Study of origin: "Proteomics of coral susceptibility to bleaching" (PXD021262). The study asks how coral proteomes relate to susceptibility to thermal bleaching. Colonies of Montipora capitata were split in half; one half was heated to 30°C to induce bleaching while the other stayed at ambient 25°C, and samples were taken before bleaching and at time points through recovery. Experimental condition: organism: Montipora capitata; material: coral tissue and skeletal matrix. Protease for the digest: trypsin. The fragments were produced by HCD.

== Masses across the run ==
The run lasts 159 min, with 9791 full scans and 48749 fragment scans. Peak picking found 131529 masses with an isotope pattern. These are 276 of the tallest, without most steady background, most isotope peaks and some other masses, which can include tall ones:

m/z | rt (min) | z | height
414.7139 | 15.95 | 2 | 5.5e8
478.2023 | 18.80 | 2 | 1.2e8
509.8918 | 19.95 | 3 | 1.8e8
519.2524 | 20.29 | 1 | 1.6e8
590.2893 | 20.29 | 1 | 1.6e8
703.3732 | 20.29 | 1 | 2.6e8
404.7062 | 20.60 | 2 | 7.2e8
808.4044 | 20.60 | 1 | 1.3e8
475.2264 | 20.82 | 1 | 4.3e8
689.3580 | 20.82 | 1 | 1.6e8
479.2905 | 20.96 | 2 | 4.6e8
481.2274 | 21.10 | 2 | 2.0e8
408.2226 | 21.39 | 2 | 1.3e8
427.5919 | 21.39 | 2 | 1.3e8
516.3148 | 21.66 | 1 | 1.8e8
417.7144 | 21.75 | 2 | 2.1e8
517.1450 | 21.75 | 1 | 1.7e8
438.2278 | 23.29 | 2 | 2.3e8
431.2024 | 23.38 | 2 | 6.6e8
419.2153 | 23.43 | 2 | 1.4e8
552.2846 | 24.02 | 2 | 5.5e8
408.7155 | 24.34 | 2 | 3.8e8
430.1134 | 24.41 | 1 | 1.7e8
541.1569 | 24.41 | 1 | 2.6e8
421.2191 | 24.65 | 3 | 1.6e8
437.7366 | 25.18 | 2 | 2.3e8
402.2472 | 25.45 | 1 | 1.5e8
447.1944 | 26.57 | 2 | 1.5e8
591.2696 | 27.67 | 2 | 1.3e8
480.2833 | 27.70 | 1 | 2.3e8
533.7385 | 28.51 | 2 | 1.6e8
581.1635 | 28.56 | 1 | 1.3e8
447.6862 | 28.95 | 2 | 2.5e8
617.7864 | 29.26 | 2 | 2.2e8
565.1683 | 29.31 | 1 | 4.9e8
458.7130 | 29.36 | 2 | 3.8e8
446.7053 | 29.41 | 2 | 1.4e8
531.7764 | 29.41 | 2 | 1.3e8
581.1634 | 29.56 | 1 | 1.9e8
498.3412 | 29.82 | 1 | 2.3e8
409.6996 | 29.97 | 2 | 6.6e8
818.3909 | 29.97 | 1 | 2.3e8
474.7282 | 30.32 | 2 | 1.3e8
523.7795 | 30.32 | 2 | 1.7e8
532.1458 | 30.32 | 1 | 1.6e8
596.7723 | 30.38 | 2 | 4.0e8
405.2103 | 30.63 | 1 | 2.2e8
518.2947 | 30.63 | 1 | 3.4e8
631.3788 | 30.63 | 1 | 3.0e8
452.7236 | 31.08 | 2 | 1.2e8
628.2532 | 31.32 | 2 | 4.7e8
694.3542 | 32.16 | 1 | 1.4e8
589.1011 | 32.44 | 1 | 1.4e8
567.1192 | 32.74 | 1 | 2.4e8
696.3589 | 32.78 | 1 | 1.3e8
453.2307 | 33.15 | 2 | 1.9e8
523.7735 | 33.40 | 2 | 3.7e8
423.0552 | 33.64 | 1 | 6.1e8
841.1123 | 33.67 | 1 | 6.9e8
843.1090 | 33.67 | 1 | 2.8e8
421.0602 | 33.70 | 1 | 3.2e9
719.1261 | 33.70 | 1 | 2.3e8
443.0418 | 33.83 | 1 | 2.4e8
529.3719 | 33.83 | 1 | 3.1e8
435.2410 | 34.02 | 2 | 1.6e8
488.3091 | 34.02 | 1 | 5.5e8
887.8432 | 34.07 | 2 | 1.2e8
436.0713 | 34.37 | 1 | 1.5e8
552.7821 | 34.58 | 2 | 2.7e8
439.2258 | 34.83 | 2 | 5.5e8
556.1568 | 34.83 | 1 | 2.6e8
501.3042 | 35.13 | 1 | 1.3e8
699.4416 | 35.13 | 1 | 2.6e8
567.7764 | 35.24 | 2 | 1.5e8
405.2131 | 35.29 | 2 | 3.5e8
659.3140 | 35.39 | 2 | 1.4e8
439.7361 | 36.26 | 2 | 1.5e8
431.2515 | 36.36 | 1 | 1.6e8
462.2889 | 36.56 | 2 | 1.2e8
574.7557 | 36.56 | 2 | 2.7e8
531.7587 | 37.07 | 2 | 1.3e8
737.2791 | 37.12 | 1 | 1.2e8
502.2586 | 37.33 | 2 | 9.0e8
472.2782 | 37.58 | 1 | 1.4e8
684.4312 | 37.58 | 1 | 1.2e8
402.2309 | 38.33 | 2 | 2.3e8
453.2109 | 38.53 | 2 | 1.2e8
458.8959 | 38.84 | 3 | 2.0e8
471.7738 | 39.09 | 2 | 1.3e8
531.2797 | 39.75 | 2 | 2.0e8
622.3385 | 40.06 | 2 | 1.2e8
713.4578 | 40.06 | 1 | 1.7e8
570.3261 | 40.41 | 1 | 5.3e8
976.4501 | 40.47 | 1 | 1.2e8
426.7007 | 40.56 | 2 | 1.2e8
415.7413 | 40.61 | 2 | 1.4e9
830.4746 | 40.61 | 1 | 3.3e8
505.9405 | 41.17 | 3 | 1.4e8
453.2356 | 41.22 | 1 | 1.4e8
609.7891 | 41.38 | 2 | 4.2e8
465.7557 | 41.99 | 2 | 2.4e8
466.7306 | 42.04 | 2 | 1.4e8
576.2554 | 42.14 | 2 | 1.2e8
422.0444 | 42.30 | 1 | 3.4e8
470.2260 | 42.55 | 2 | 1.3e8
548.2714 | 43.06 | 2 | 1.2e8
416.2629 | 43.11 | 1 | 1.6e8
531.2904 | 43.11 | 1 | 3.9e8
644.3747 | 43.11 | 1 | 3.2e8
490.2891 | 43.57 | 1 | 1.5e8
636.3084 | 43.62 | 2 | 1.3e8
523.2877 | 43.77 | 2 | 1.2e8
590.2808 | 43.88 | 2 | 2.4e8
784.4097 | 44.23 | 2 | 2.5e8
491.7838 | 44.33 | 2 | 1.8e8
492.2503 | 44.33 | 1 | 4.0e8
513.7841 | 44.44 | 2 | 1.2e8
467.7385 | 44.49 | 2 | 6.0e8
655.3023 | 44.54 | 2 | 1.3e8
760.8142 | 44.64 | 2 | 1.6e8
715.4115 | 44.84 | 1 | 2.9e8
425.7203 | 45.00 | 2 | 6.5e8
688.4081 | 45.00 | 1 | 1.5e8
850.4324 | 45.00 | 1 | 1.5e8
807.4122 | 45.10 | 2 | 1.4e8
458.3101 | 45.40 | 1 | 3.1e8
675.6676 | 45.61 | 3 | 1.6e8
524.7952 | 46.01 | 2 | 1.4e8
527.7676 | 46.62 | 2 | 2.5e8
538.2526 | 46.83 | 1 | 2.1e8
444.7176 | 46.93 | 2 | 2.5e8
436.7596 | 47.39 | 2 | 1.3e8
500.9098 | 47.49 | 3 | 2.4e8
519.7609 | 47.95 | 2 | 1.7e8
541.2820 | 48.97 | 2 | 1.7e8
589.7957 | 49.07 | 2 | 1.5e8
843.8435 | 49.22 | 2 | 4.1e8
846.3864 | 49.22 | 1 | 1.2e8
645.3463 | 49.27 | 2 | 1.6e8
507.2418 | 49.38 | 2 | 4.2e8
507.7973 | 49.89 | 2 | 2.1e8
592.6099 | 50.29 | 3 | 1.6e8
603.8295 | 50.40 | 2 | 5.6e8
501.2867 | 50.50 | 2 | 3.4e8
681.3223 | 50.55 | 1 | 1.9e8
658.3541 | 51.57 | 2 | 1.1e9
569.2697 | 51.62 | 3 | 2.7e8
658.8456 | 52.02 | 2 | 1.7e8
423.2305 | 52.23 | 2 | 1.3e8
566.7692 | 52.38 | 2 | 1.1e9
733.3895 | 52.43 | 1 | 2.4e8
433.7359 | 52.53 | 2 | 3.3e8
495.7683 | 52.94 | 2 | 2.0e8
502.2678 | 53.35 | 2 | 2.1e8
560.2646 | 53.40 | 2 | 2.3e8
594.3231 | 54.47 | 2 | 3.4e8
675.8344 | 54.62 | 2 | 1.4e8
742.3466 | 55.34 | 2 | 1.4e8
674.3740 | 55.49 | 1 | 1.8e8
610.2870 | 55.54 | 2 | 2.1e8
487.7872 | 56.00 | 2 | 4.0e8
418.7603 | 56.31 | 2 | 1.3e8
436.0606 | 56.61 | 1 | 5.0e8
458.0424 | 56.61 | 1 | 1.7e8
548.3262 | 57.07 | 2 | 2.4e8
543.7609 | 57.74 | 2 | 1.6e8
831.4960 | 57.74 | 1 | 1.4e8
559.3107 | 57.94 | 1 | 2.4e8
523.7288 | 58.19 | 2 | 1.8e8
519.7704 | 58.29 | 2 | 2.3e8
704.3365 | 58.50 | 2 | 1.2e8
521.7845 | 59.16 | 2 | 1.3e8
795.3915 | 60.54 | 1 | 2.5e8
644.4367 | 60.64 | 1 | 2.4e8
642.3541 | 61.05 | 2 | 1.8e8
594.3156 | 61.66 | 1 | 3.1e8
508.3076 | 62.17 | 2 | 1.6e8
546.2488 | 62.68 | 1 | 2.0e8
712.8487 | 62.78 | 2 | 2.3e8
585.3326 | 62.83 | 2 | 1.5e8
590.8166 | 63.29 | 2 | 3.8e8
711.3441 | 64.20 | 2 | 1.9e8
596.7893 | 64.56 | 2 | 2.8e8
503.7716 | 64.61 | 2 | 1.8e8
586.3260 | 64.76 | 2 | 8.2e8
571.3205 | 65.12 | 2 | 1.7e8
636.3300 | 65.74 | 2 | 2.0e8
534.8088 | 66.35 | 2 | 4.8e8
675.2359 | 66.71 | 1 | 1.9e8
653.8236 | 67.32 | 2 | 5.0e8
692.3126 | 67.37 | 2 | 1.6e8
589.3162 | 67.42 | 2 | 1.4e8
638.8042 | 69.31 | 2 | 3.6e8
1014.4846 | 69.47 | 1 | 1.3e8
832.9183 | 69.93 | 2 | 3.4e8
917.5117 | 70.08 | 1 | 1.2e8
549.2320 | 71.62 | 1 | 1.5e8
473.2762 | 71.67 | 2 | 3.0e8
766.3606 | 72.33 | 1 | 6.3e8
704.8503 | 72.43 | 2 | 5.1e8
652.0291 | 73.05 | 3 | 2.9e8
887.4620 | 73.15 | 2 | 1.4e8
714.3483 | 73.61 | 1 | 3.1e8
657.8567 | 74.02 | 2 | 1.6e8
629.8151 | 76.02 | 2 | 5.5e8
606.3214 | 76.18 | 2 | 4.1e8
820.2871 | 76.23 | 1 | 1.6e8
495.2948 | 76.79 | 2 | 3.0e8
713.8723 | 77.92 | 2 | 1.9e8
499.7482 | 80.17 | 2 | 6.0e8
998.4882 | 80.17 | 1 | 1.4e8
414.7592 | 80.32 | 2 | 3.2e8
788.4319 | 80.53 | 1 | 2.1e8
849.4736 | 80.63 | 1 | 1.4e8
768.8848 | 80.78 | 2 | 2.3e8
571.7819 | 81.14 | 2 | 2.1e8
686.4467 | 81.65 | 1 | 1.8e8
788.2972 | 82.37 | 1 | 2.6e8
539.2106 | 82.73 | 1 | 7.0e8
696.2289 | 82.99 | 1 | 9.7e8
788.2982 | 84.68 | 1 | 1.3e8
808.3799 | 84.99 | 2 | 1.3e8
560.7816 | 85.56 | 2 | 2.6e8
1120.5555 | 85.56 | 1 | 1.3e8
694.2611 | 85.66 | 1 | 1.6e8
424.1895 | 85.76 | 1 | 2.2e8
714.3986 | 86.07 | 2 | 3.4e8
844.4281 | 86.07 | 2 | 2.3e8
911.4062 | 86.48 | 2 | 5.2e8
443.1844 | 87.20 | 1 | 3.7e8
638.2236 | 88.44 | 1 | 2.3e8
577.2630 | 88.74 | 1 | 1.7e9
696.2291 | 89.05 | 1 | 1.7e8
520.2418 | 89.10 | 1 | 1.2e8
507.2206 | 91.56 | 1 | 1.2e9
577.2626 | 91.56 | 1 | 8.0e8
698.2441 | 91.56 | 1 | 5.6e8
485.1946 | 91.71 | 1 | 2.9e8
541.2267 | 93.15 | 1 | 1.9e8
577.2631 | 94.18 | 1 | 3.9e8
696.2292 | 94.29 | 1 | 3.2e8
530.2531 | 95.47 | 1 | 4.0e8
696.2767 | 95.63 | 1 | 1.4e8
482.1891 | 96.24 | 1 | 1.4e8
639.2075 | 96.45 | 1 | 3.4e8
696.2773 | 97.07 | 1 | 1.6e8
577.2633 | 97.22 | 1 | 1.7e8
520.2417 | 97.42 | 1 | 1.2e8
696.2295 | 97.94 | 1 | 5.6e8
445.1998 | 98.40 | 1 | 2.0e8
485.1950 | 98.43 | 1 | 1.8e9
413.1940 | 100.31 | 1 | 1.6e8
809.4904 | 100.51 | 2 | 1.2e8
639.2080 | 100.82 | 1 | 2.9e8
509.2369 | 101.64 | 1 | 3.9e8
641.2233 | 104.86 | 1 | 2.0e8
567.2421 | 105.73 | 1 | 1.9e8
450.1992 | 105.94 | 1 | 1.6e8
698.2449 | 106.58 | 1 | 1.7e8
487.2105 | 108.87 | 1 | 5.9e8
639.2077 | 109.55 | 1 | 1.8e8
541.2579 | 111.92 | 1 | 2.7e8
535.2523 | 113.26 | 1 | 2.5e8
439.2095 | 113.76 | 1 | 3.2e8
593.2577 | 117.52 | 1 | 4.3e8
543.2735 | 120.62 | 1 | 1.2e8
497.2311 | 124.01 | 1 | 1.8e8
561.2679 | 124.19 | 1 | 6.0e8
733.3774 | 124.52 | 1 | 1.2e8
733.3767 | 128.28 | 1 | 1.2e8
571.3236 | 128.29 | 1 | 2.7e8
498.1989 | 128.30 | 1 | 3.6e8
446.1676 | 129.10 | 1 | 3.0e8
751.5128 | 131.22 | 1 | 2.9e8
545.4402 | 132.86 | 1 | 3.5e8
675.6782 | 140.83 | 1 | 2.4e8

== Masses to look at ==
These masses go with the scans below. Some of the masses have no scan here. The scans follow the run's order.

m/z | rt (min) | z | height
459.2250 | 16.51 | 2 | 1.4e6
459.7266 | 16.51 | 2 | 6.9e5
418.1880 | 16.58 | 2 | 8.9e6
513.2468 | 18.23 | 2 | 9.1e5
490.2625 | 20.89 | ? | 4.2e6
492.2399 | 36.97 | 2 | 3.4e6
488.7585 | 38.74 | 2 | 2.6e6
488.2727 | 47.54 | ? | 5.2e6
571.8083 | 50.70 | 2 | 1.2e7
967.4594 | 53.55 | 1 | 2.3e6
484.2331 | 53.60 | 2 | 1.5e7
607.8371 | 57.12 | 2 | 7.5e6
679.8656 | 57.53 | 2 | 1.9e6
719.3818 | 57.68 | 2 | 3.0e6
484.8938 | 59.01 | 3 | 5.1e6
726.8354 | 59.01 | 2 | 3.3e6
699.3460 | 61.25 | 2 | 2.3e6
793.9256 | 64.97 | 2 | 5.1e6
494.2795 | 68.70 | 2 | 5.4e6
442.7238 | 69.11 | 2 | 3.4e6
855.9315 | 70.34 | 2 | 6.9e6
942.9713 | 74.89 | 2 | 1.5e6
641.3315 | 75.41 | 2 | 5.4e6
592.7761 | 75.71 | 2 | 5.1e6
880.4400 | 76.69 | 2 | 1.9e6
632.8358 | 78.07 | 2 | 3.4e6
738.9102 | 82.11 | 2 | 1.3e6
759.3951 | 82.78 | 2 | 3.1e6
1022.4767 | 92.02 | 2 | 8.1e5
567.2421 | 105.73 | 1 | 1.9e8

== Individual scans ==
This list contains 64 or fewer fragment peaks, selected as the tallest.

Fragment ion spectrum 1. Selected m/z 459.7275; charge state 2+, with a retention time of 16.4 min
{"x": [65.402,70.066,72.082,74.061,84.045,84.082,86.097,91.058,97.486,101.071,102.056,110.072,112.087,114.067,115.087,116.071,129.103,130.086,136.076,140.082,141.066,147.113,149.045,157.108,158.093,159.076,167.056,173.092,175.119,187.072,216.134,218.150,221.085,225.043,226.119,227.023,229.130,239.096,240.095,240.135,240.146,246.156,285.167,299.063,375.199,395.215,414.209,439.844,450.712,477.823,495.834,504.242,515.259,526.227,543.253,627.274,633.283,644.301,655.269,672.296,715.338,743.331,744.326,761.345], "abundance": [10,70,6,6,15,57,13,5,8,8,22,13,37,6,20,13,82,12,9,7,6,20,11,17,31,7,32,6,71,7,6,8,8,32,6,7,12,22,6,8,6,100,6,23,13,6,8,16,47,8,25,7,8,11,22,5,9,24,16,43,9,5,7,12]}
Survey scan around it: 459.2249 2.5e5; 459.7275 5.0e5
Marked peaks: y1 at 175.12, y2 at 246.16, y3 at 375.20, y4 at 504.24, y5 at 633.28, y6 at 761.35, b2 at 285.17, b3 at 414.21, b4 at 543.25, b5 at 672.30, b6 at 743.33, y1-H2O at 157.11, y1-NH3 at 158.09, y2-NH3 at 229.13, b4-NH3 at 526.23, b5-NH3 at 655.27, a4 at 515.26, a5 at 644.30, a6 at 715.34, prec-NH3 2+ at 450.71, imm E-H2O at 84.05, imm Q at 101.07, imm E at 102.06, imm R-NH3 at 112.09
Top candidate: RQEEEAR at M+1
How sure: 98%
Next best: none in contention

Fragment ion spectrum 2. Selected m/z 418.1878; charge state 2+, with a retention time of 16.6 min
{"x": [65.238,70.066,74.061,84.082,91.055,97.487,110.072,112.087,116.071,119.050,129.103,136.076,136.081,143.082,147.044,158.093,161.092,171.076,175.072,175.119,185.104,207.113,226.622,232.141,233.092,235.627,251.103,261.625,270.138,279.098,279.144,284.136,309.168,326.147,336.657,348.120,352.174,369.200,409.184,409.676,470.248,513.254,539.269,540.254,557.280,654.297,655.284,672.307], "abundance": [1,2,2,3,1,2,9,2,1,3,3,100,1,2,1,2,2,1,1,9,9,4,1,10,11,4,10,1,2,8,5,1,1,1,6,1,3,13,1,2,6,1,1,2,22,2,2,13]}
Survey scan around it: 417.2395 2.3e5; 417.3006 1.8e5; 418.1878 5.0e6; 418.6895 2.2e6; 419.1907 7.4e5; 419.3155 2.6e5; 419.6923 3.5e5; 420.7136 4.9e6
Marked peaks: y1 at 175.12, y2 at 232.14, y3 at 369.20, y4 at 470.25, y4 2+ at 235.63, y5 at 557.28, y5 2+ at 279.14, y6 at 672.31, y6 2+ at 336.66, b2 at 279.10, y1-NH3 at 158.09, y3-NH3 at 352.17, y4-H2O 2+ at 226.62, y5-H2O at 539.27, y5-NH3 at 540.25, y5-H2O 2+ at 270.14, y6-H2O at 654.30, y6-NH3 at 655.28, b3-H2O at 348.12, a2 at 251.10, prec-H2O 2+ at 409.18, prec-NH3 2+ at 409.68, internal-STH at 326.15, imm T at 74.06, imm H at 110.07, imm R-NH3 at 112.09, imm Y at 136.08
Top candidate: YDSTHGR
How sure: 99%
Next best: none in contention

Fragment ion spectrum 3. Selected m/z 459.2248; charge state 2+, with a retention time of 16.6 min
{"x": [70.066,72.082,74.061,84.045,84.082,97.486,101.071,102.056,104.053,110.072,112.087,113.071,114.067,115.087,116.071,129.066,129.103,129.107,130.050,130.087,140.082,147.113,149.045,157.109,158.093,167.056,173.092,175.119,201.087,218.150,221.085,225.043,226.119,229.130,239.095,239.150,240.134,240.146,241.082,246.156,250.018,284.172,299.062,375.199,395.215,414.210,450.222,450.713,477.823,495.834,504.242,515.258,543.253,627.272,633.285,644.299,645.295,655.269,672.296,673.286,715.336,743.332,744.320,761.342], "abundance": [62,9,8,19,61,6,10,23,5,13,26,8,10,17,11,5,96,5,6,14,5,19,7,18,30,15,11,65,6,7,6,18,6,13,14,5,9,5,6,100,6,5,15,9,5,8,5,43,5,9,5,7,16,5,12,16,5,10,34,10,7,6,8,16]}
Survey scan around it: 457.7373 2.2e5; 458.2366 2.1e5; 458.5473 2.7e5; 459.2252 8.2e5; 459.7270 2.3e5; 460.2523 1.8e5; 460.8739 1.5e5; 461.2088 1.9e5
Marked peaks: y1 at 175.12, y2 at 246.16, y3 at 375.20, y4 at 504.24, y5 at 633.29, y6 at 761.34, b3 at 414.21, b4 at 543.25, b5 at 672.30, b6 at 743.33, y1-H2O at 157.11, y1-NH3 at 158.09, y2-NH3 at 229.13, y6-NH3 at 744.32, b5-NH3 at 655.27, a4 at 515.26, a5 at 644.30, a6 at 715.34, prec-H2O 2+ at 450.22, prec-NH3 2+ at 450.71, imm E-H2O at 84.05, imm Q at 101.07, imm E at 102.06, imm R-NH3 at 112.09
Top candidate: RQEEEAR
How sure: 85%
Next best: RQEEAER (prob. 10%)
More than one peptide fits the precursor and some of the fragments.

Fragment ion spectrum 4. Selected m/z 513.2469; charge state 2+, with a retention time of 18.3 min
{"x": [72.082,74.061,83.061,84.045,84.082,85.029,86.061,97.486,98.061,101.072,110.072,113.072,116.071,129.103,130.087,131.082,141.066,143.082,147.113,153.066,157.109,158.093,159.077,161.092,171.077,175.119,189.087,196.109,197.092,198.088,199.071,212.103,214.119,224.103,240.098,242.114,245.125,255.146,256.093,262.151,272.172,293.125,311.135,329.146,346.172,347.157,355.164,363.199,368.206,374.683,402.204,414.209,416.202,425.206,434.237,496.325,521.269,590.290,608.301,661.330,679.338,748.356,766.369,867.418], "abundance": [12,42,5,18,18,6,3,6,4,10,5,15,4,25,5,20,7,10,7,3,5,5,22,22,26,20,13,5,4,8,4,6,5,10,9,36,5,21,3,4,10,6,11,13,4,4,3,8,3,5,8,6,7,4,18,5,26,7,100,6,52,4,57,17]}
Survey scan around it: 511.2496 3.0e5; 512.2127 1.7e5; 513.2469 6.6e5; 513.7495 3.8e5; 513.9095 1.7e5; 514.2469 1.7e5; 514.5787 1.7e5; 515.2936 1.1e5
Marked peaks: y1 at 175.12, y2 at 262.15, y3 at 363.20, y4 at 434.24, y5 at 521.27, y6 at 608.30, y7 at 679.34, y8 at 766.37, y9 at 867.42, b2 at 159.08, b4 at 347.16, y1-H2O at 157.11, y1-NH3 at 158.09, y2-NH3 at 245.13, y3-NH3 at 346.17, y6-H2O at 590.29, y7-H2O at 661.33, y8-H2O at 748.36, y8-H2O 2+ at 374.68, y9-H2O 2+ at 425.21, b2-H2O at 141.07, b3-H2O at 242.11, b4-H2O at 329.15, a2 at 131.08, internal-ST-CO at 161.09, internal-ST-H2O at 171.08, internal-ST at 189.09, imm T at 74.06
Top candidate: ASTSASSATSR
How sure: 99%
Next best: none in contention

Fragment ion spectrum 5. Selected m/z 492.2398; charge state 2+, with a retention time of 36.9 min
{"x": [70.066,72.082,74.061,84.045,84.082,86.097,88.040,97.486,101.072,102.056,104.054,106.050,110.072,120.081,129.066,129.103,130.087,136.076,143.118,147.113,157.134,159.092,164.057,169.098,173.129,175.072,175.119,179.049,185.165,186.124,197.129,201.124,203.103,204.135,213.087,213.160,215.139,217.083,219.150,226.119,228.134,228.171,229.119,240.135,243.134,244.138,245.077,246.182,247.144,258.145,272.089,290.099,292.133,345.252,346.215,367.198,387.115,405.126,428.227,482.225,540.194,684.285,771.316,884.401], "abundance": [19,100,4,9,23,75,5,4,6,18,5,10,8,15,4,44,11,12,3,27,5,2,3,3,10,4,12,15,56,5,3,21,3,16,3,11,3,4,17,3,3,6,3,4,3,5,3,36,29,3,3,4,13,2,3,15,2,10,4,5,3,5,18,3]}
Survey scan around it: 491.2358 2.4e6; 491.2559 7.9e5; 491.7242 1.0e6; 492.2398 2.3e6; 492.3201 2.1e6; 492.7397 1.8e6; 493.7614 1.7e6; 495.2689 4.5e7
Marked peaks: y1 at 147.11, y2 at 204.14, y3 at 367.20, y4 at 482.23, y6 at 684.29, y7 at 771.32, y8 at 884.40, b2 at 213.16, y1-H2O at 129.10, y1-NH3 at 130.09, y2-H2O at 186.12, a2 at 185.17, internal-LS-CO at 173.13, internal-SS at 175.07, internal-LS at 201.12, internal-SSD-H2O at 272.09, internal-SSD at 290.10, internal-SSDD at 405.13, imm V at 72.08, imm K-NH3 at 84.08, imm L/I at 86.10, imm D at 88.04, imm Y at 136.08
Top candidate: VLSSDDYGK
How sure: 95%
Next best: none in contention

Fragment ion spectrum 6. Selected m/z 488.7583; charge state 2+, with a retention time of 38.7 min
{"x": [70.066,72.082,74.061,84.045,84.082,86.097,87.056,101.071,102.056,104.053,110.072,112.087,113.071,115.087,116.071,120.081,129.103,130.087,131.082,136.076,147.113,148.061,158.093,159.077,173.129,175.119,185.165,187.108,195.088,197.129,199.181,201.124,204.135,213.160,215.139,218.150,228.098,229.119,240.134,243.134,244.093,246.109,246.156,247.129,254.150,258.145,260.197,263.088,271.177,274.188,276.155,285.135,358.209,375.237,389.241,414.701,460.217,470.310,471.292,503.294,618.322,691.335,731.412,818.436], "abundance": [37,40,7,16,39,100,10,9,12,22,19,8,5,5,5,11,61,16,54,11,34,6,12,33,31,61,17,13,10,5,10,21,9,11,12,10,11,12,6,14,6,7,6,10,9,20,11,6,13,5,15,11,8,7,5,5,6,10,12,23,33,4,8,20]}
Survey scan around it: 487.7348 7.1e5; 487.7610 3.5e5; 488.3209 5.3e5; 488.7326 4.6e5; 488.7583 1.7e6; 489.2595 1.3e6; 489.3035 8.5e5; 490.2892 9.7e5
Marked peaks: y1 at 175.12, y2 at 274.19, y3 at 375.24, y4 at 503.29, y5 at 618.32, y6 at 731.41, y7 at 818.44, b2 at 159.08, b3 at 246.11, y1-NH3 at 158.09, y3-NH3 at 358.21, b3-H2O at 228.10, a2 at 131.08, imm V at 72.08, imm T at 74.06, imm Q-NH3 at 84.05, imm L/I at 86.10, imm Q at 101.07, imm R-NH3 at 112.09
Top candidate: SASLDQTVR
How sure: 99%
Next best: none in contention

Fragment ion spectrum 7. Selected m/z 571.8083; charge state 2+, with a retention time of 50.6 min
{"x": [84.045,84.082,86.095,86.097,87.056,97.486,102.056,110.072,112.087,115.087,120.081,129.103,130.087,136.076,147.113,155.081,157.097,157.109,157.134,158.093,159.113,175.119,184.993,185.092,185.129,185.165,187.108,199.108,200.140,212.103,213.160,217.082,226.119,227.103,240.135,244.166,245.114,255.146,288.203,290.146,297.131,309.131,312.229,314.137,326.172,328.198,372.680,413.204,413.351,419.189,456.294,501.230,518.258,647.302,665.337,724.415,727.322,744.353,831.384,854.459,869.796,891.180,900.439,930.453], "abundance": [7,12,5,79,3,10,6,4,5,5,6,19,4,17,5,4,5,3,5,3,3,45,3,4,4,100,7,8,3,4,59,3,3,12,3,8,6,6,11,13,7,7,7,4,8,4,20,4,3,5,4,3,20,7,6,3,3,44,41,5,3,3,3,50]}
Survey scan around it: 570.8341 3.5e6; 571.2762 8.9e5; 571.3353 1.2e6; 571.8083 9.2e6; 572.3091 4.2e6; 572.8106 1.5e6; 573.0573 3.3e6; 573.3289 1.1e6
Marked peaks: y1 at 175.12, y2 at 290.15, y3 at 419.19, y4 at 518.26, y5 at 647.30, y6 at 744.35, y6 2+ at 372.68, y7 at 831.38, y8 at 930.45, b2 at 213.16, b3 at 312.23, y1-H2O at 157.11, y1-NH3 at 158.09, y4-NH3 at 501.23, y6-NH3 at 727.32, a2 at 185.17, internal-SP-CO at 157.10, internal-VS-CO at 159.11, internal-SP at 185.09, internal-VS at 187.11, internal-PE-CO at 199.11, internal-PE at 227.10, internal-SPE at 314.14, internal-PEV at 326.17, internal-VSPE at 413.20, imm E-H2O at 84.05, imm L/I at 86.10, imm E at 102.06, imm R-NH3 at 112.09
Top candidate: VIVSPEVEDR
How sure: 99%
Next best: none in contention

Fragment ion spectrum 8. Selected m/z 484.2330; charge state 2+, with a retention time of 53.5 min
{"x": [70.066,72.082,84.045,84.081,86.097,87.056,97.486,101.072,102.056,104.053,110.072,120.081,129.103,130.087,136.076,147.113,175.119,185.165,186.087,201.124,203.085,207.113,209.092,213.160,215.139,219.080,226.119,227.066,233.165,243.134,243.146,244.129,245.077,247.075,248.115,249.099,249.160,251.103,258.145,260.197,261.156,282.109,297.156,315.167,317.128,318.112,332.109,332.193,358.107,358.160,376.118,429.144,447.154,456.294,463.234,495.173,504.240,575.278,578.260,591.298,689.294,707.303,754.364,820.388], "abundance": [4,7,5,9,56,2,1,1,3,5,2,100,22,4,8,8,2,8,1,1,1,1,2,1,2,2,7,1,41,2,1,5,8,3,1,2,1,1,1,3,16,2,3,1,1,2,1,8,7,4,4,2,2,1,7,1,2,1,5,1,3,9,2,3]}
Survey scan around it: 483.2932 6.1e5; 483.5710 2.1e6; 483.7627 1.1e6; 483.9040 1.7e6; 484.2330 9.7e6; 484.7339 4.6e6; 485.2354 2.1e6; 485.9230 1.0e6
Marked peaks: y1 at 147.11, y3 at 332.19, y4 at 463.23, y5 at 578.26, b6 at 707.30, y1-H2O at 129.10, y1-NH3 at 130.09, y2-H2O at 243.15, y2-NH3 at 244.13, y3-NH3 at 315.17, b6-H2O at 689.29, a2 at 233.17, internal-AN at 186.09, internal-MA at 203.09, internal-DM-CO at 219.08, internal-ED-H2O at 227.07, internal-ED at 245.08, internal-DM at 247.08, internal-MAN at 317.13, internal-DMA at 318.11, internal-EDM-H2O at 358.11, internal-EDM at 376.12, internal-EDMA at 447.15, imm E-H2O at 84.05, imm K-NH3 at 84.08, imm L/I at 86.10, imm N at 87.06, imm E at 102.06, imm M at 104.05, imm F at 120.08
Top candidate: IFEDMANK
How sure: 95%
Next best: none in contention

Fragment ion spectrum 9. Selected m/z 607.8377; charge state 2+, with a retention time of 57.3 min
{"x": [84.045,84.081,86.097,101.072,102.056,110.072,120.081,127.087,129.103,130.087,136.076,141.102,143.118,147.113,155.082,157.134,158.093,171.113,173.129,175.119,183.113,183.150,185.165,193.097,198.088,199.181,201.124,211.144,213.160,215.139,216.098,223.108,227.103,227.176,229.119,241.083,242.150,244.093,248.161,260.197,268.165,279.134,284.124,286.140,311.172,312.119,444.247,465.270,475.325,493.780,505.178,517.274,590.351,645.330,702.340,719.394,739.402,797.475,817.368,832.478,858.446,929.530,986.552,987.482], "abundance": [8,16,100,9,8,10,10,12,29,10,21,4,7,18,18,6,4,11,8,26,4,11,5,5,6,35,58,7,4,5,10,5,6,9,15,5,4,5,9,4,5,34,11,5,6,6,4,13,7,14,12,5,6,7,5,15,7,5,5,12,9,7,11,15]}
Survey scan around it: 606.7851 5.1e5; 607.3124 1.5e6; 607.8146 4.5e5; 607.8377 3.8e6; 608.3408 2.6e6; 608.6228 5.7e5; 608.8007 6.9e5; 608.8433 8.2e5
Marked peaks: y1 at 147.11, y2 at 248.16, y4 at 475.33, y5 at 590.35, y6 at 719.39, y7 at 832.48, y8 at 929.53, y8 2+ at 465.27, y9 at 986.55, y9 2+ at 493.78, b2 at 229.12, b3 at 286.14, y1-H2O at 129.10, y1-NH3 at 130.09, a2 at 201.12, internal-LGP at 268.17, internal-DKVT at 444.25, imm E-H2O at 84.05, imm K-NH3 at 84.08, imm L/I at 86.10, imm E at 102.06
Top candidate: DLGPLEDKVTK
How sure: 99%
Next best: none in contention

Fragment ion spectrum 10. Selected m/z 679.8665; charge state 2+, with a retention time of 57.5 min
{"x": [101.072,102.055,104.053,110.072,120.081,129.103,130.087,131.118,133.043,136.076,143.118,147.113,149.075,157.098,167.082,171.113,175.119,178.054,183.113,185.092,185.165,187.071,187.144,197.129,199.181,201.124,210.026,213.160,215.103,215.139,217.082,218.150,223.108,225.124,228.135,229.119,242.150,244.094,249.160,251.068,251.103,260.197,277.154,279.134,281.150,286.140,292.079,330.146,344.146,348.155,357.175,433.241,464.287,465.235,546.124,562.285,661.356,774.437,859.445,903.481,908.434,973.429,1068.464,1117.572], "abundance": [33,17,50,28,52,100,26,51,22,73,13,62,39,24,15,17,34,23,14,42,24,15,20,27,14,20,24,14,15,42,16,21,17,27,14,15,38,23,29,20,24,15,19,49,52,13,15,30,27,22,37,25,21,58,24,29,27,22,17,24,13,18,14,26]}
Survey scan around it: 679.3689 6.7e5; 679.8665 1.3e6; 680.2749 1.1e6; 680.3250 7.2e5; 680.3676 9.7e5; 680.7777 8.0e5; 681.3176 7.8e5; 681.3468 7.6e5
Marked peaks: y1 at 147.11, y2 at 218.15, y5 at 433.24, y6 at 562.29, y7 at 661.36, y8 at 774.44, y9 at 903.48, y11 at 1117.57, b2 at 242.15, b3 at 357.18, y1-H2O at 129.10, y1-NH3 at 130.09, y2-NH3 at 201.12, b2-NH3 at 225.12, internal-VEG at 286.14, internal-DVE at 344.15, imm Q at 101.07, imm E at 102.06
Top candidate: LQDVEIVEGSAAK
How sure: 99%
Next best: none in contention

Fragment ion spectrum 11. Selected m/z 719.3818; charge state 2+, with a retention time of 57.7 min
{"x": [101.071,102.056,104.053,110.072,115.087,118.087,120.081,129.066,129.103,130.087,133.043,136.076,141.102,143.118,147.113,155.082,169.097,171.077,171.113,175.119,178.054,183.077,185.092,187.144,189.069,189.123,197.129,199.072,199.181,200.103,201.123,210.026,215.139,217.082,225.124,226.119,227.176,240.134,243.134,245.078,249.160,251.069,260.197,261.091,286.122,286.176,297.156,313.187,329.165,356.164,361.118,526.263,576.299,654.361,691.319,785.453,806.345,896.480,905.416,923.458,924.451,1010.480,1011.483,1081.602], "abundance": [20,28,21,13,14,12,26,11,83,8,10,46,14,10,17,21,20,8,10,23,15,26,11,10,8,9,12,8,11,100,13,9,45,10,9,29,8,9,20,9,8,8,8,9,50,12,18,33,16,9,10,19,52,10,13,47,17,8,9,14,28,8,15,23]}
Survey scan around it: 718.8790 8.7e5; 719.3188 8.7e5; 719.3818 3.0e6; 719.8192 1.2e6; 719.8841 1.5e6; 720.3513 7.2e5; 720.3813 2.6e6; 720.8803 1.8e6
Marked peaks: y1 at 147.11, y6 at 576.30, y10 at 1010.48, b2 at 200.10, b3 at 313.19, y1-H2O at 129.10, y1-NH3 at 130.09, b2-NH3 at 183.08, imm Q at 101.07, imm Y at 136.08, y10 isotope at 1011.48
Top candidate: AQLLSPSYPSTSGK at M+2
How sure: 85%
Next best: none in contention

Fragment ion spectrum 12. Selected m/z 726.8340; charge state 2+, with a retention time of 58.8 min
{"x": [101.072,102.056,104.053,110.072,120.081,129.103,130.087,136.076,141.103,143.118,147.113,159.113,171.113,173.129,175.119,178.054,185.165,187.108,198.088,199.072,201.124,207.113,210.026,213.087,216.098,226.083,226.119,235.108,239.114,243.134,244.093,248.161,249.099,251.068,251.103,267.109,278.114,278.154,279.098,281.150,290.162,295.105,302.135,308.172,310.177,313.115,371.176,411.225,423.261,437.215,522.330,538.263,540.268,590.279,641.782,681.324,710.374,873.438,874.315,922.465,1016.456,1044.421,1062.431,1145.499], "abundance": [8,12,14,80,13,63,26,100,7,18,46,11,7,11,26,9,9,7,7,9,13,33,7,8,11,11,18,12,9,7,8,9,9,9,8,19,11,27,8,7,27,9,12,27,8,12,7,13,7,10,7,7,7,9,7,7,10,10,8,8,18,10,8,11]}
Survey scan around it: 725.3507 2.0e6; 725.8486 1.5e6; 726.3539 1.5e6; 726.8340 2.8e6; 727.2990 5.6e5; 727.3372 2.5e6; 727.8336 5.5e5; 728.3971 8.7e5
Marked peaks: y1 at 147.11, y2 at 278.15, y8 at 1016.46, y9 at 1145.50, y10 2+ at 641.78, b2 at 171.11, b3 at 308.17, b4 at 437.22, b5 at 538.26, b9 at 1062.43, y1-H2O at 129.10, y1-NH3 at 130.09, b3-H2O at 290.16, b9-H2O at 1044.42, a2 at 143.12, internal-SI-CO at 173.13, internal-SI at 201.12, internal-HE-CO at 239.11, internal-HE-H2O at 249.10, internal-HE at 267.11, internal-YN at 278.11, imm E at 102.06, imm M at 104.05, imm H at 110.07, imm Y at 136.08
Top candidate: GIHETC[+57.0215]YNSIMK
How sure: 99%
Next best: none in contention

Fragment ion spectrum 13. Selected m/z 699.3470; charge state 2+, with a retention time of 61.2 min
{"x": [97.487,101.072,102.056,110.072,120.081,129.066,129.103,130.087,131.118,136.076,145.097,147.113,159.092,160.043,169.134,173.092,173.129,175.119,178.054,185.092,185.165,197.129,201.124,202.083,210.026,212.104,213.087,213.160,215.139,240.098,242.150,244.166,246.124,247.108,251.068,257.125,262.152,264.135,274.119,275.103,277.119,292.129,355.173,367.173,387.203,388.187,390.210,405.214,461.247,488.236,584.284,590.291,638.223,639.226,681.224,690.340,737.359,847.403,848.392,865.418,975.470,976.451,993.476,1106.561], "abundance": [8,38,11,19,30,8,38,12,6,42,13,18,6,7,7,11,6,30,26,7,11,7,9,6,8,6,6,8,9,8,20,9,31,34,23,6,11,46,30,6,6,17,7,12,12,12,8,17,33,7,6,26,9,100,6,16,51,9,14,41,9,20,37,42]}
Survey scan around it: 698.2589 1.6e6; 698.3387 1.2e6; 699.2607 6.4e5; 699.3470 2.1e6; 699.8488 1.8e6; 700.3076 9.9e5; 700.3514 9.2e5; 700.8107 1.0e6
Marked peaks: y1 at 175.12, y2 at 262.15, y3 at 390.21, y4 at 461.25, y5 at 590.29, y6 at 737.36, y7 at 865.42, y8 at 993.48, y9 at 1106.56, b2 at 292.13, b3 at 405.21, y7-H2O at 847.40, y7-NH3 at 848.39, y8-H2O at 975.47, y8-NH3 at 976.45, y8-H2O 2+ at 488.24, b2-H2O at 274.12, b2-NH3 at 275.10, b3-H2O at 387.20, b3-NH3 at 388.19, a1 at 101.07, a2 at 264.14, prec-H2O 2+ at 690.34, internal-LQ at 242.15, internal-QQ at 257.13, internal-FE at 277.12, imm E at 102.06, imm F at 120.08, imm Y at 136.08
Top candidate: QYLQQFEAQSR
How sure: 99%
Next best: none in contention

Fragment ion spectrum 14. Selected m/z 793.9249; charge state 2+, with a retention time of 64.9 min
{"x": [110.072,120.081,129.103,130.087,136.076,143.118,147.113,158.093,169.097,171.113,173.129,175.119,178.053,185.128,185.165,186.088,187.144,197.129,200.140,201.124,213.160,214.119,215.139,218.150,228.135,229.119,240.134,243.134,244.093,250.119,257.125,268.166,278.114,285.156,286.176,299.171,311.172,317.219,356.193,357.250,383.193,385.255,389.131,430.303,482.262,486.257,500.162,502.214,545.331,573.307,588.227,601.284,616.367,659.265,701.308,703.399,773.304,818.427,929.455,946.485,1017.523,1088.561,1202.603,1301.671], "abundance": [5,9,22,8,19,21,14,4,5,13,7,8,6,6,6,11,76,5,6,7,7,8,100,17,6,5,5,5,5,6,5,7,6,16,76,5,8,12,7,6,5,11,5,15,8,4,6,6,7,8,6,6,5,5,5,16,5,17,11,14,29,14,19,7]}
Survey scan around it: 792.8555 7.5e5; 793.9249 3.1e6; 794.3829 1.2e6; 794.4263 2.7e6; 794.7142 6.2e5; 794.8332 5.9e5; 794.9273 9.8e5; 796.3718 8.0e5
Marked peaks: y1 at 147.11, y2 at 218.15, y3 at 317.22, y4 at 430.30, y5 at 545.33, y6 at 616.37, y7 at 703.40, y8 at 818.43, y9 at 946.49, y10 at 1017.52, y11 at 1088.56, y12 at 1202.60, y13 at 1301.67, b2 at 215.14, b3 at 286.18, y1-H2O at 129.10, y1-NH3 at 130.09, y2-H2O at 200.14, y2-NH3 at 201.12, y9-NH3 at 929.46, b2-H2O at 197.13, b3-H2O at 268.17, b5-NH3 at 482.26, a2 at 187.14, internal-AV-CO at 143.12, internal-NA-CO at 158.09, internal-AV at 171.11, internal-LA at 185.13, internal-LV-CO at 185.17, internal-NA at 186.09, internal-LV at 213.16, internal-VN at 214.12, internal-DL at 229.12, internal-QD at 244.09, internal-NAA at 257.13, internal-AVN at 285.16, internal-AVNA at 356.19, internal-DSAD at 389.13
Top candidate: TLAVNAAQDSADLVAK
How sure: 99%
Next best: none in contention

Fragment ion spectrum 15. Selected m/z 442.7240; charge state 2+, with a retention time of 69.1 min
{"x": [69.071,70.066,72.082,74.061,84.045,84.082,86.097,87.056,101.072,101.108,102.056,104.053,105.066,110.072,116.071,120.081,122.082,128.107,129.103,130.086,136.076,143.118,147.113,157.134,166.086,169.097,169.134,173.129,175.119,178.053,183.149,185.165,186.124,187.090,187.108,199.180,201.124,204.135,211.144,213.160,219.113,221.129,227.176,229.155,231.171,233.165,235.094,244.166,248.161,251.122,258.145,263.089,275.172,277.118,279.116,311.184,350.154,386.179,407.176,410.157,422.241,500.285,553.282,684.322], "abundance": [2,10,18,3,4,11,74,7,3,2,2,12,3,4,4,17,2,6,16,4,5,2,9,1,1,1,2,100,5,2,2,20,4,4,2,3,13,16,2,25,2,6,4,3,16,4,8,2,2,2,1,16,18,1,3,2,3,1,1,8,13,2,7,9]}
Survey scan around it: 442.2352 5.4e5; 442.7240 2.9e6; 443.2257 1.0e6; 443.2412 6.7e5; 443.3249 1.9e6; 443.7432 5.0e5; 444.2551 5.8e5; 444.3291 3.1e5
Marked peaks: y1 at 147.11, y2 at 204.14, y3 at 275.17, y4 at 422.24, y5 at 553.28, y6 at 684.32, b2 at 201.12, y1-H2O at 129.10, y1-NH3 at 130.09, y2-H2O at 186.12, y2-NH3 at 187.11, y3-NH3 at 258.15, a2 at 173.13, internal-FA at 219.11, internal-MM-CO at 235.09, internal-MF-CO at 251.12, internal-MM at 263.09, internal-MF at 279.12, internal-MFA at 350.15, internal-MFAG at 407.18, internal-MMF at 410.16, imm K-NH3 at 84.08, imm L/I at 86.10, imm K at 101.11, imm M at 104.05, imm F at 120.08
Top candidate: SIMMFAGK
How sure: 99%
Next best: none in contention

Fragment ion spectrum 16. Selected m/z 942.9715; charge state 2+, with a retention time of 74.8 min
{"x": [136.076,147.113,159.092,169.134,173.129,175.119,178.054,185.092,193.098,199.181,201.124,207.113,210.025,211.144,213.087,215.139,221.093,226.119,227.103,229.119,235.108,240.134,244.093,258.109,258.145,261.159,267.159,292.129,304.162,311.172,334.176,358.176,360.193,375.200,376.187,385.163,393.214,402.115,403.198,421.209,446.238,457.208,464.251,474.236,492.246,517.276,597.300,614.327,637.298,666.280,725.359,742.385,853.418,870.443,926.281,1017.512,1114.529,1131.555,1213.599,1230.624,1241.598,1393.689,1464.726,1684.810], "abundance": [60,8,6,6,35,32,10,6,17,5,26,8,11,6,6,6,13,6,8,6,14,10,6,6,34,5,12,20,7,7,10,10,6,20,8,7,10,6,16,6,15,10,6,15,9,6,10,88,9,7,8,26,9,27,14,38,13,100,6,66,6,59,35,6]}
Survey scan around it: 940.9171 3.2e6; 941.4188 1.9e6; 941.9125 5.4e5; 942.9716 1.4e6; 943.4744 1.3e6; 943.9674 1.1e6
Marked peaks: y1 at 175.12, y2 at 304.16, y3 at 375.20, y4 at 446.24, y5 at 517.28, y6 at 614.33, y7 at 742.39, y8 at 870.44, y9 at 1017.51, y10 at 1131.56, y11 at 1230.62, y12 at 1393.69, y13 at 1464.73, y15 at 1684.81, b2 at 201.12, b3 at 258.15, b4 at 421.21, b5 at 492.25, y3-NH3 at 358.18, y6-NH3 at 597.30, y7-NH3 at 725.36, y8-NH3 at 853.42, y10-NH3 at 1114.53, y11-NH3 at 1213.60, b3-H2O at 240.13, b4-H2O at 403.20, b5-H2O at 474.24, b6-H2O at 637.30, a2 at 173.13, a4 at 393.21, a5 at 464.25, internal-GY-CO at 193.10, internal-YA-CO at 207.11, internal-GY at 221.09, internal-QP at 226.12, internal-YA at 235.11, internal-GYA at 292.13, internal-PAAA at 311.17, internal-LGY at 334.18, imm Y at 136.08
Top candidate: SLGYAYVNFQQPAAAER
How sure: 99%
Next best: none in contention

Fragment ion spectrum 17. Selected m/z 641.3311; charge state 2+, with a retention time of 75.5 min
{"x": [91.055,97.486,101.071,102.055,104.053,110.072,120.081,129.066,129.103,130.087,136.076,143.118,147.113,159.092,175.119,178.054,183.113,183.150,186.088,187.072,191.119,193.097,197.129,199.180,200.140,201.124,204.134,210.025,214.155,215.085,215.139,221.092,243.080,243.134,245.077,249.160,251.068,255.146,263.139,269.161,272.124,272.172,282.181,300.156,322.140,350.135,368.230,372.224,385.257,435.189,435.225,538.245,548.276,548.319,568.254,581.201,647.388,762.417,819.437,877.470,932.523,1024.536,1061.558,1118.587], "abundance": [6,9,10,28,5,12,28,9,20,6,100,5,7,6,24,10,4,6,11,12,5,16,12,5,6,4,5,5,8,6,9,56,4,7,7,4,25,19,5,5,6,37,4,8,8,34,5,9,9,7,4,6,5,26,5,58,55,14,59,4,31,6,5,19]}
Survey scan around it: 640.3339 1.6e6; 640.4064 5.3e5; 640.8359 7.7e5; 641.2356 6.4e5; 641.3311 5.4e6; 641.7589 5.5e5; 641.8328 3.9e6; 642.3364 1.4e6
Marked peaks: y1 at 175.12, y2 at 272.17, y3 at 385.26, y4 at 548.32, y5 at 647.39, y6 at 762.42, y7 at 819.44, y8 at 932.52, y9 at 1061.56, y10 at 1118.59, b2 at 221.09, b3 at 350.14, y2-NH3 at 255.15, y3-NH3 at 368.23, a2 at 193.10, a3 at 322.14, internal-GE at 187.07, internal-EL-CO at 215.14, internal-EL at 243.13, internal-VY at 263.14, internal-GDV at 272.12, internal-GEL at 300.16, internal-GDVY at 435.19, imm E at 102.06, imm Y at 136.08
Top candidate: YGELGDVYIPR
How sure: 99%
Next best: none in contention

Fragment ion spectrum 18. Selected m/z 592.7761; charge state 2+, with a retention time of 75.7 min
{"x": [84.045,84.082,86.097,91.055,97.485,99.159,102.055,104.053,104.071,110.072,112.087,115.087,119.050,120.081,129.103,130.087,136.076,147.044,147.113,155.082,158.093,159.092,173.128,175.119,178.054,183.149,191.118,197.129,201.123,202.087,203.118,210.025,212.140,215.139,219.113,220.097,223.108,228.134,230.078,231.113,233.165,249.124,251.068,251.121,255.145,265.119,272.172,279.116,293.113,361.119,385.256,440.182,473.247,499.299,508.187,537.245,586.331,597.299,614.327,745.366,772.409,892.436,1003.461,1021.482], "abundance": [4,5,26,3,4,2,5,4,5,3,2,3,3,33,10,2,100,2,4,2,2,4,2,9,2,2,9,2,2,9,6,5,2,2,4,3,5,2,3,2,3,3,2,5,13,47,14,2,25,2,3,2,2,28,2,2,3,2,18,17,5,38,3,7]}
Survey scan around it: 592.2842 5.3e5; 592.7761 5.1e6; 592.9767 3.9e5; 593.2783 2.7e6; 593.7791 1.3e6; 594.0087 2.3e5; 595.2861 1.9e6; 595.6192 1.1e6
Marked peaks: y1 at 175.12, y2 at 272.17, y3 at 385.26, y4 at 499.30, y5 at 614.33, y6 at 745.37, y7 at 892.44, y8 at 1021.48, b2 at 293.11, b3 at 440.18, y1-NH3 at 158.09, y2-NH3 at 255.15, y5-NH3 at 597.30, y8-H2O at 1003.46, a2 at 265.12, internal-NL at 228.13, internal-DN at 230.08, internal-FM-CO at 251.12, internal-FM at 279.12, internal-MDN at 361.12, internal-FMDN at 508.19, imm E-H2O at 84.05, imm L/I at 86.10, imm E at 102.06, imm M at 104.05, imm R-NH3 at 112.09, imm F at 120.08, imm Y at 136.08
Top candidate: YEFMDNLPR
How sure: 99%
Next best: none in contention

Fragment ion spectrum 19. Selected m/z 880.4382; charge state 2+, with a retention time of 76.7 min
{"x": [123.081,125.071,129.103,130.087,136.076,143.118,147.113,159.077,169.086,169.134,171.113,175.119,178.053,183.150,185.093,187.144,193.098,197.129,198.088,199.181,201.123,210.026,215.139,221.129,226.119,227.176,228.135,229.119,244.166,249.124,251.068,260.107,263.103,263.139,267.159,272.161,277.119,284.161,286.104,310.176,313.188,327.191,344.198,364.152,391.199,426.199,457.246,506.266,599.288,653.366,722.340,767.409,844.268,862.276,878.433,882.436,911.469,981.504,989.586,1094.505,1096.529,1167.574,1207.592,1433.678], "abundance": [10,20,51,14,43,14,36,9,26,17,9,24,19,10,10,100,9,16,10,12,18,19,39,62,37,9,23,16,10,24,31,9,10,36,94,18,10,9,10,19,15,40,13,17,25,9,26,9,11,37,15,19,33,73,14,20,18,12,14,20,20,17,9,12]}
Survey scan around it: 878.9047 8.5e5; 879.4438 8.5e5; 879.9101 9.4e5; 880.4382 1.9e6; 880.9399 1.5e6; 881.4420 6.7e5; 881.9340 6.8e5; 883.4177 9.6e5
Marked peaks: y1 at 147.11, y2 at 310.18, y3 at 457.25, y5 at 653.37, y6 at 767.41, y7 at 882.44, y8 at 981.50, y9 at 1096.53, y10 at 1167.57, b2 at 215.14, b3 at 272.16, b9 at 878.43, y1-H2O at 129.10, y1-NH3 at 130.09, b2-H2O at 197.13, a2 at 187.14, a3 at 244.17, internal-PVF at 344.20, internal-VDNP at 426.20, imm Y at 136.08
Top candidate: TLGTGYADVDNPVFYK
How sure: 90%
Next best: none in contention

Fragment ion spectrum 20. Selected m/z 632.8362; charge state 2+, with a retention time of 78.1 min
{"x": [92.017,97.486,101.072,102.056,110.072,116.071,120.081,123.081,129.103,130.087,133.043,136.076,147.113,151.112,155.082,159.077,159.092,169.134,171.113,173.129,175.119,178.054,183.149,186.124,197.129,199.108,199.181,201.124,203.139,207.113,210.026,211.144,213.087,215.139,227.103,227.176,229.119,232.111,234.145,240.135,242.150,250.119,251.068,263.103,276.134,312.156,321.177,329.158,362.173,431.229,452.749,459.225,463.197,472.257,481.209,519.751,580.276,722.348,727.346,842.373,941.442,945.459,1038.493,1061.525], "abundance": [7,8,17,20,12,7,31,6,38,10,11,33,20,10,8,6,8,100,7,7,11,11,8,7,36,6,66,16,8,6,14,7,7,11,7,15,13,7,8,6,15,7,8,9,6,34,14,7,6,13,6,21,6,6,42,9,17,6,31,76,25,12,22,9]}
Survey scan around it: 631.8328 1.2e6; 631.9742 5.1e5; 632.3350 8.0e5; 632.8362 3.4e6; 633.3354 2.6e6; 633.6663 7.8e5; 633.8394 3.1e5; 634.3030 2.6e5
Marked peaks: y1 at 147.11, y2 at 234.15, y3 at 321.18, y4 at 481.21, y5 at 580.28, y6 at 727.35, y7 at 842.37, y8 at 941.44, y9 at 1038.49, y9 2+ at 519.75, b2 at 227.18, y1-H2O at 129.10, y1-NH3 at 130.09, y4-H2O at 463.20, a2 at 199.18, internal-PVD at 312.16, internal-VDF at 362.17, internal-PVDF at 459.23, imm F at 120.08, imm C(cam) at 133.04
Top candidate: ILPVDFVC[+57.0215]SSK
How sure: 99%
Next best: none in contention

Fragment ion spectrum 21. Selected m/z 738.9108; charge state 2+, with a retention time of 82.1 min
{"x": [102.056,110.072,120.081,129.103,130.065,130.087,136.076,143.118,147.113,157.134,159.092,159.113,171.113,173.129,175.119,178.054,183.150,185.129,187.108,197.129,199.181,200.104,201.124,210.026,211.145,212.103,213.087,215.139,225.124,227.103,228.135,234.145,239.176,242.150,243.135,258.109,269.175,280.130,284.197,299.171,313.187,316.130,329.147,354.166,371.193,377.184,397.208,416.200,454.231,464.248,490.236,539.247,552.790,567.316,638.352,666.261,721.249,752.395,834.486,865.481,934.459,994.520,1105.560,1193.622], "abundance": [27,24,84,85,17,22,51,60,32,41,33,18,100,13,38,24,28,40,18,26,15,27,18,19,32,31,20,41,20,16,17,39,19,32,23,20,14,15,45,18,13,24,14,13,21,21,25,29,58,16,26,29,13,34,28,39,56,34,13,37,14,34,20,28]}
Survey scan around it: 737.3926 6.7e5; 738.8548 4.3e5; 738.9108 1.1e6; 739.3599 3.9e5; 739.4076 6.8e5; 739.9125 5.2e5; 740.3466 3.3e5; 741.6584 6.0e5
Marked peaks: y1 at 147.11, y2 at 234.15, y3 at 397.21, y4 at 454.23, y5 at 567.32, y6 at 638.35, y7 at 752.40, y8 at 865.48, y9 at 994.52, y11 at 1193.62, b2 at 171.11, b3 at 284.20, y1-H2O at 129.10, y1-NH3 at 130.09, y10-NH3 at 1105.56, y10-H2O 2+ at 552.79, a2 at 143.12, internal-ALG at 242.15, internal-LNA at 299.17, internal-IAQ at 313.19, internal-AQE at 329.15, internal-QEL at 371.19, imm E at 102.06, imm Y at 136.08
Top candidate: VAIAQELNALGYSK
How sure: 99%
Next best: none in contention

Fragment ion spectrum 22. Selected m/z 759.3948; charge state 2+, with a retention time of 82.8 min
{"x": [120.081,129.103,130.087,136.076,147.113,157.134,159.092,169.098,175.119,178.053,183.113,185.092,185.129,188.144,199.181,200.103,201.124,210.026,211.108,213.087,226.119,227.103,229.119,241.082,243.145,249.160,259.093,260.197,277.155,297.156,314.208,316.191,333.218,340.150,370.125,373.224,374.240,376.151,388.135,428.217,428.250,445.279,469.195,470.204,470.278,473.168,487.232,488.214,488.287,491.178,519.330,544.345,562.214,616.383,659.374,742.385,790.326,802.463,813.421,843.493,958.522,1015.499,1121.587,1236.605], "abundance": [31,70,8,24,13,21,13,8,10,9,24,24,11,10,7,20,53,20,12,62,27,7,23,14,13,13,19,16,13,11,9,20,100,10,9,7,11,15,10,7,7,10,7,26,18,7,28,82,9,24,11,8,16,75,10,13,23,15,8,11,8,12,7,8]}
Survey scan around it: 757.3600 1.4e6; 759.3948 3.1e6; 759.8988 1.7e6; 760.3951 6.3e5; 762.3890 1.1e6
Marked peaks: y2 at 260.20, y3 at 374.24, y4 at 445.28, y5 at 544.35, y6 at 659.37, y8 at 843.49, y9 at 958.52, y10 at 1121.59, y11 at 1236.61, b2 at 185.13, y4-NH3 at 428.25, a2 at 157.13, imm Y at 136.08
Top candidate: LAPDYDALDVANKI
How sure: 90%
Next best: none in contention

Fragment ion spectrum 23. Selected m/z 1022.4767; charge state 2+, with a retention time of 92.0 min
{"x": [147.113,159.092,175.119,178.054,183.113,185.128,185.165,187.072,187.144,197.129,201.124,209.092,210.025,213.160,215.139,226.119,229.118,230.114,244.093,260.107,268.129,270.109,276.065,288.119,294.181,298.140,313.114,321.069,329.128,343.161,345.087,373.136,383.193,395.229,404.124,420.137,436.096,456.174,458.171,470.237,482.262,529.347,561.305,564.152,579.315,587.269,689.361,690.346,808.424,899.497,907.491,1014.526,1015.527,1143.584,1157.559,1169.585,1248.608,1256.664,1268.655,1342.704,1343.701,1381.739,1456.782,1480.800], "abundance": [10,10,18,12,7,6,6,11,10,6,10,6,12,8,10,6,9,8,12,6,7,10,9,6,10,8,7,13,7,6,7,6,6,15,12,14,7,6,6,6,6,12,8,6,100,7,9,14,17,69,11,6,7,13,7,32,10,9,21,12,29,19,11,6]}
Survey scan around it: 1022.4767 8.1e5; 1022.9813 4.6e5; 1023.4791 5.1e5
Marked peaks: y1 at 147.11, y2 at 294.18, y3 at 395.23, y4 at 482.26, y5 at 579.32, y7 at 808.42, y8 at 907.49, y10 at 1169.59, y11 at 1268.66, y12 at 1381.74, y13 at 1480.80, b3 at 244.09, b4 at 404.12, b5 at 564.15, y5-H2O at 561.31, y6-H2O at 689.36, y6-NH3 at 690.35, internal-C[+57.0215]C[+57.0215]V at 420.14, internal-DC[+57.0215]C[+57.0215] at 436.10
Top candidate: GADC[+57.0215]C[+57.0215]VLVFDVTQPSTFK
How sure: 90%
Next best: none in contention

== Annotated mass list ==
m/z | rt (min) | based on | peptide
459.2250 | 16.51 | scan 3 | RQEEEAR
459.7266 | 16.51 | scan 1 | RQEEEAR at M+1
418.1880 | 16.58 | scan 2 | YDSTHGR
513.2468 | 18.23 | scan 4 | ASTSASSATSR
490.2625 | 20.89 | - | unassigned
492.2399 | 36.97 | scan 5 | VLSSDDYGK
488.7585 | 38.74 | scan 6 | SASLDQTVR
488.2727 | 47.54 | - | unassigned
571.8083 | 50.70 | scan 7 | VIVSPEVEDR
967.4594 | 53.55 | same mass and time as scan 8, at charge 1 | IFEDMANK
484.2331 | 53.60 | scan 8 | IFEDMANK
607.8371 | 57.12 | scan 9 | DLGPLEDKVTK
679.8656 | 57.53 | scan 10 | LQDVEIVEGSAAK
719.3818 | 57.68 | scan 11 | AQLLSPSYPSTSGK at M+2
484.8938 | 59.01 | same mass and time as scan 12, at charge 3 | GIHETC[+57.0215]YNSIMK
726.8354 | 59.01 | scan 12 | GIHETC[+57.0215]YNSIMK
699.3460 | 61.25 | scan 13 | QYLQQFEAQSR
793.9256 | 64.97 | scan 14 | TLAVNAAQDSADLVAK
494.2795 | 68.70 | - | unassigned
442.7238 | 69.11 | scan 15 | SIMMFAGK
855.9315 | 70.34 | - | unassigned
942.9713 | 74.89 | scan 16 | SLGYAYVNFQQPAAAER
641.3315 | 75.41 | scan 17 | YGELGDVYIPR
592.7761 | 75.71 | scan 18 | YEFMDNLPR
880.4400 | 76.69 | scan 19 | TLGTGYADVDNPVFYK
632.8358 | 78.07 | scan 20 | ILPVDFVC[+57.0215]SSK
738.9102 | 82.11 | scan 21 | VAIAQELNALGYSK
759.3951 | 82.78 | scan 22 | LAPDYDALDVANKI
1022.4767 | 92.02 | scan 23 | GADC[+57.0215]C[+57.0215]VLVFDVTQPSTFK
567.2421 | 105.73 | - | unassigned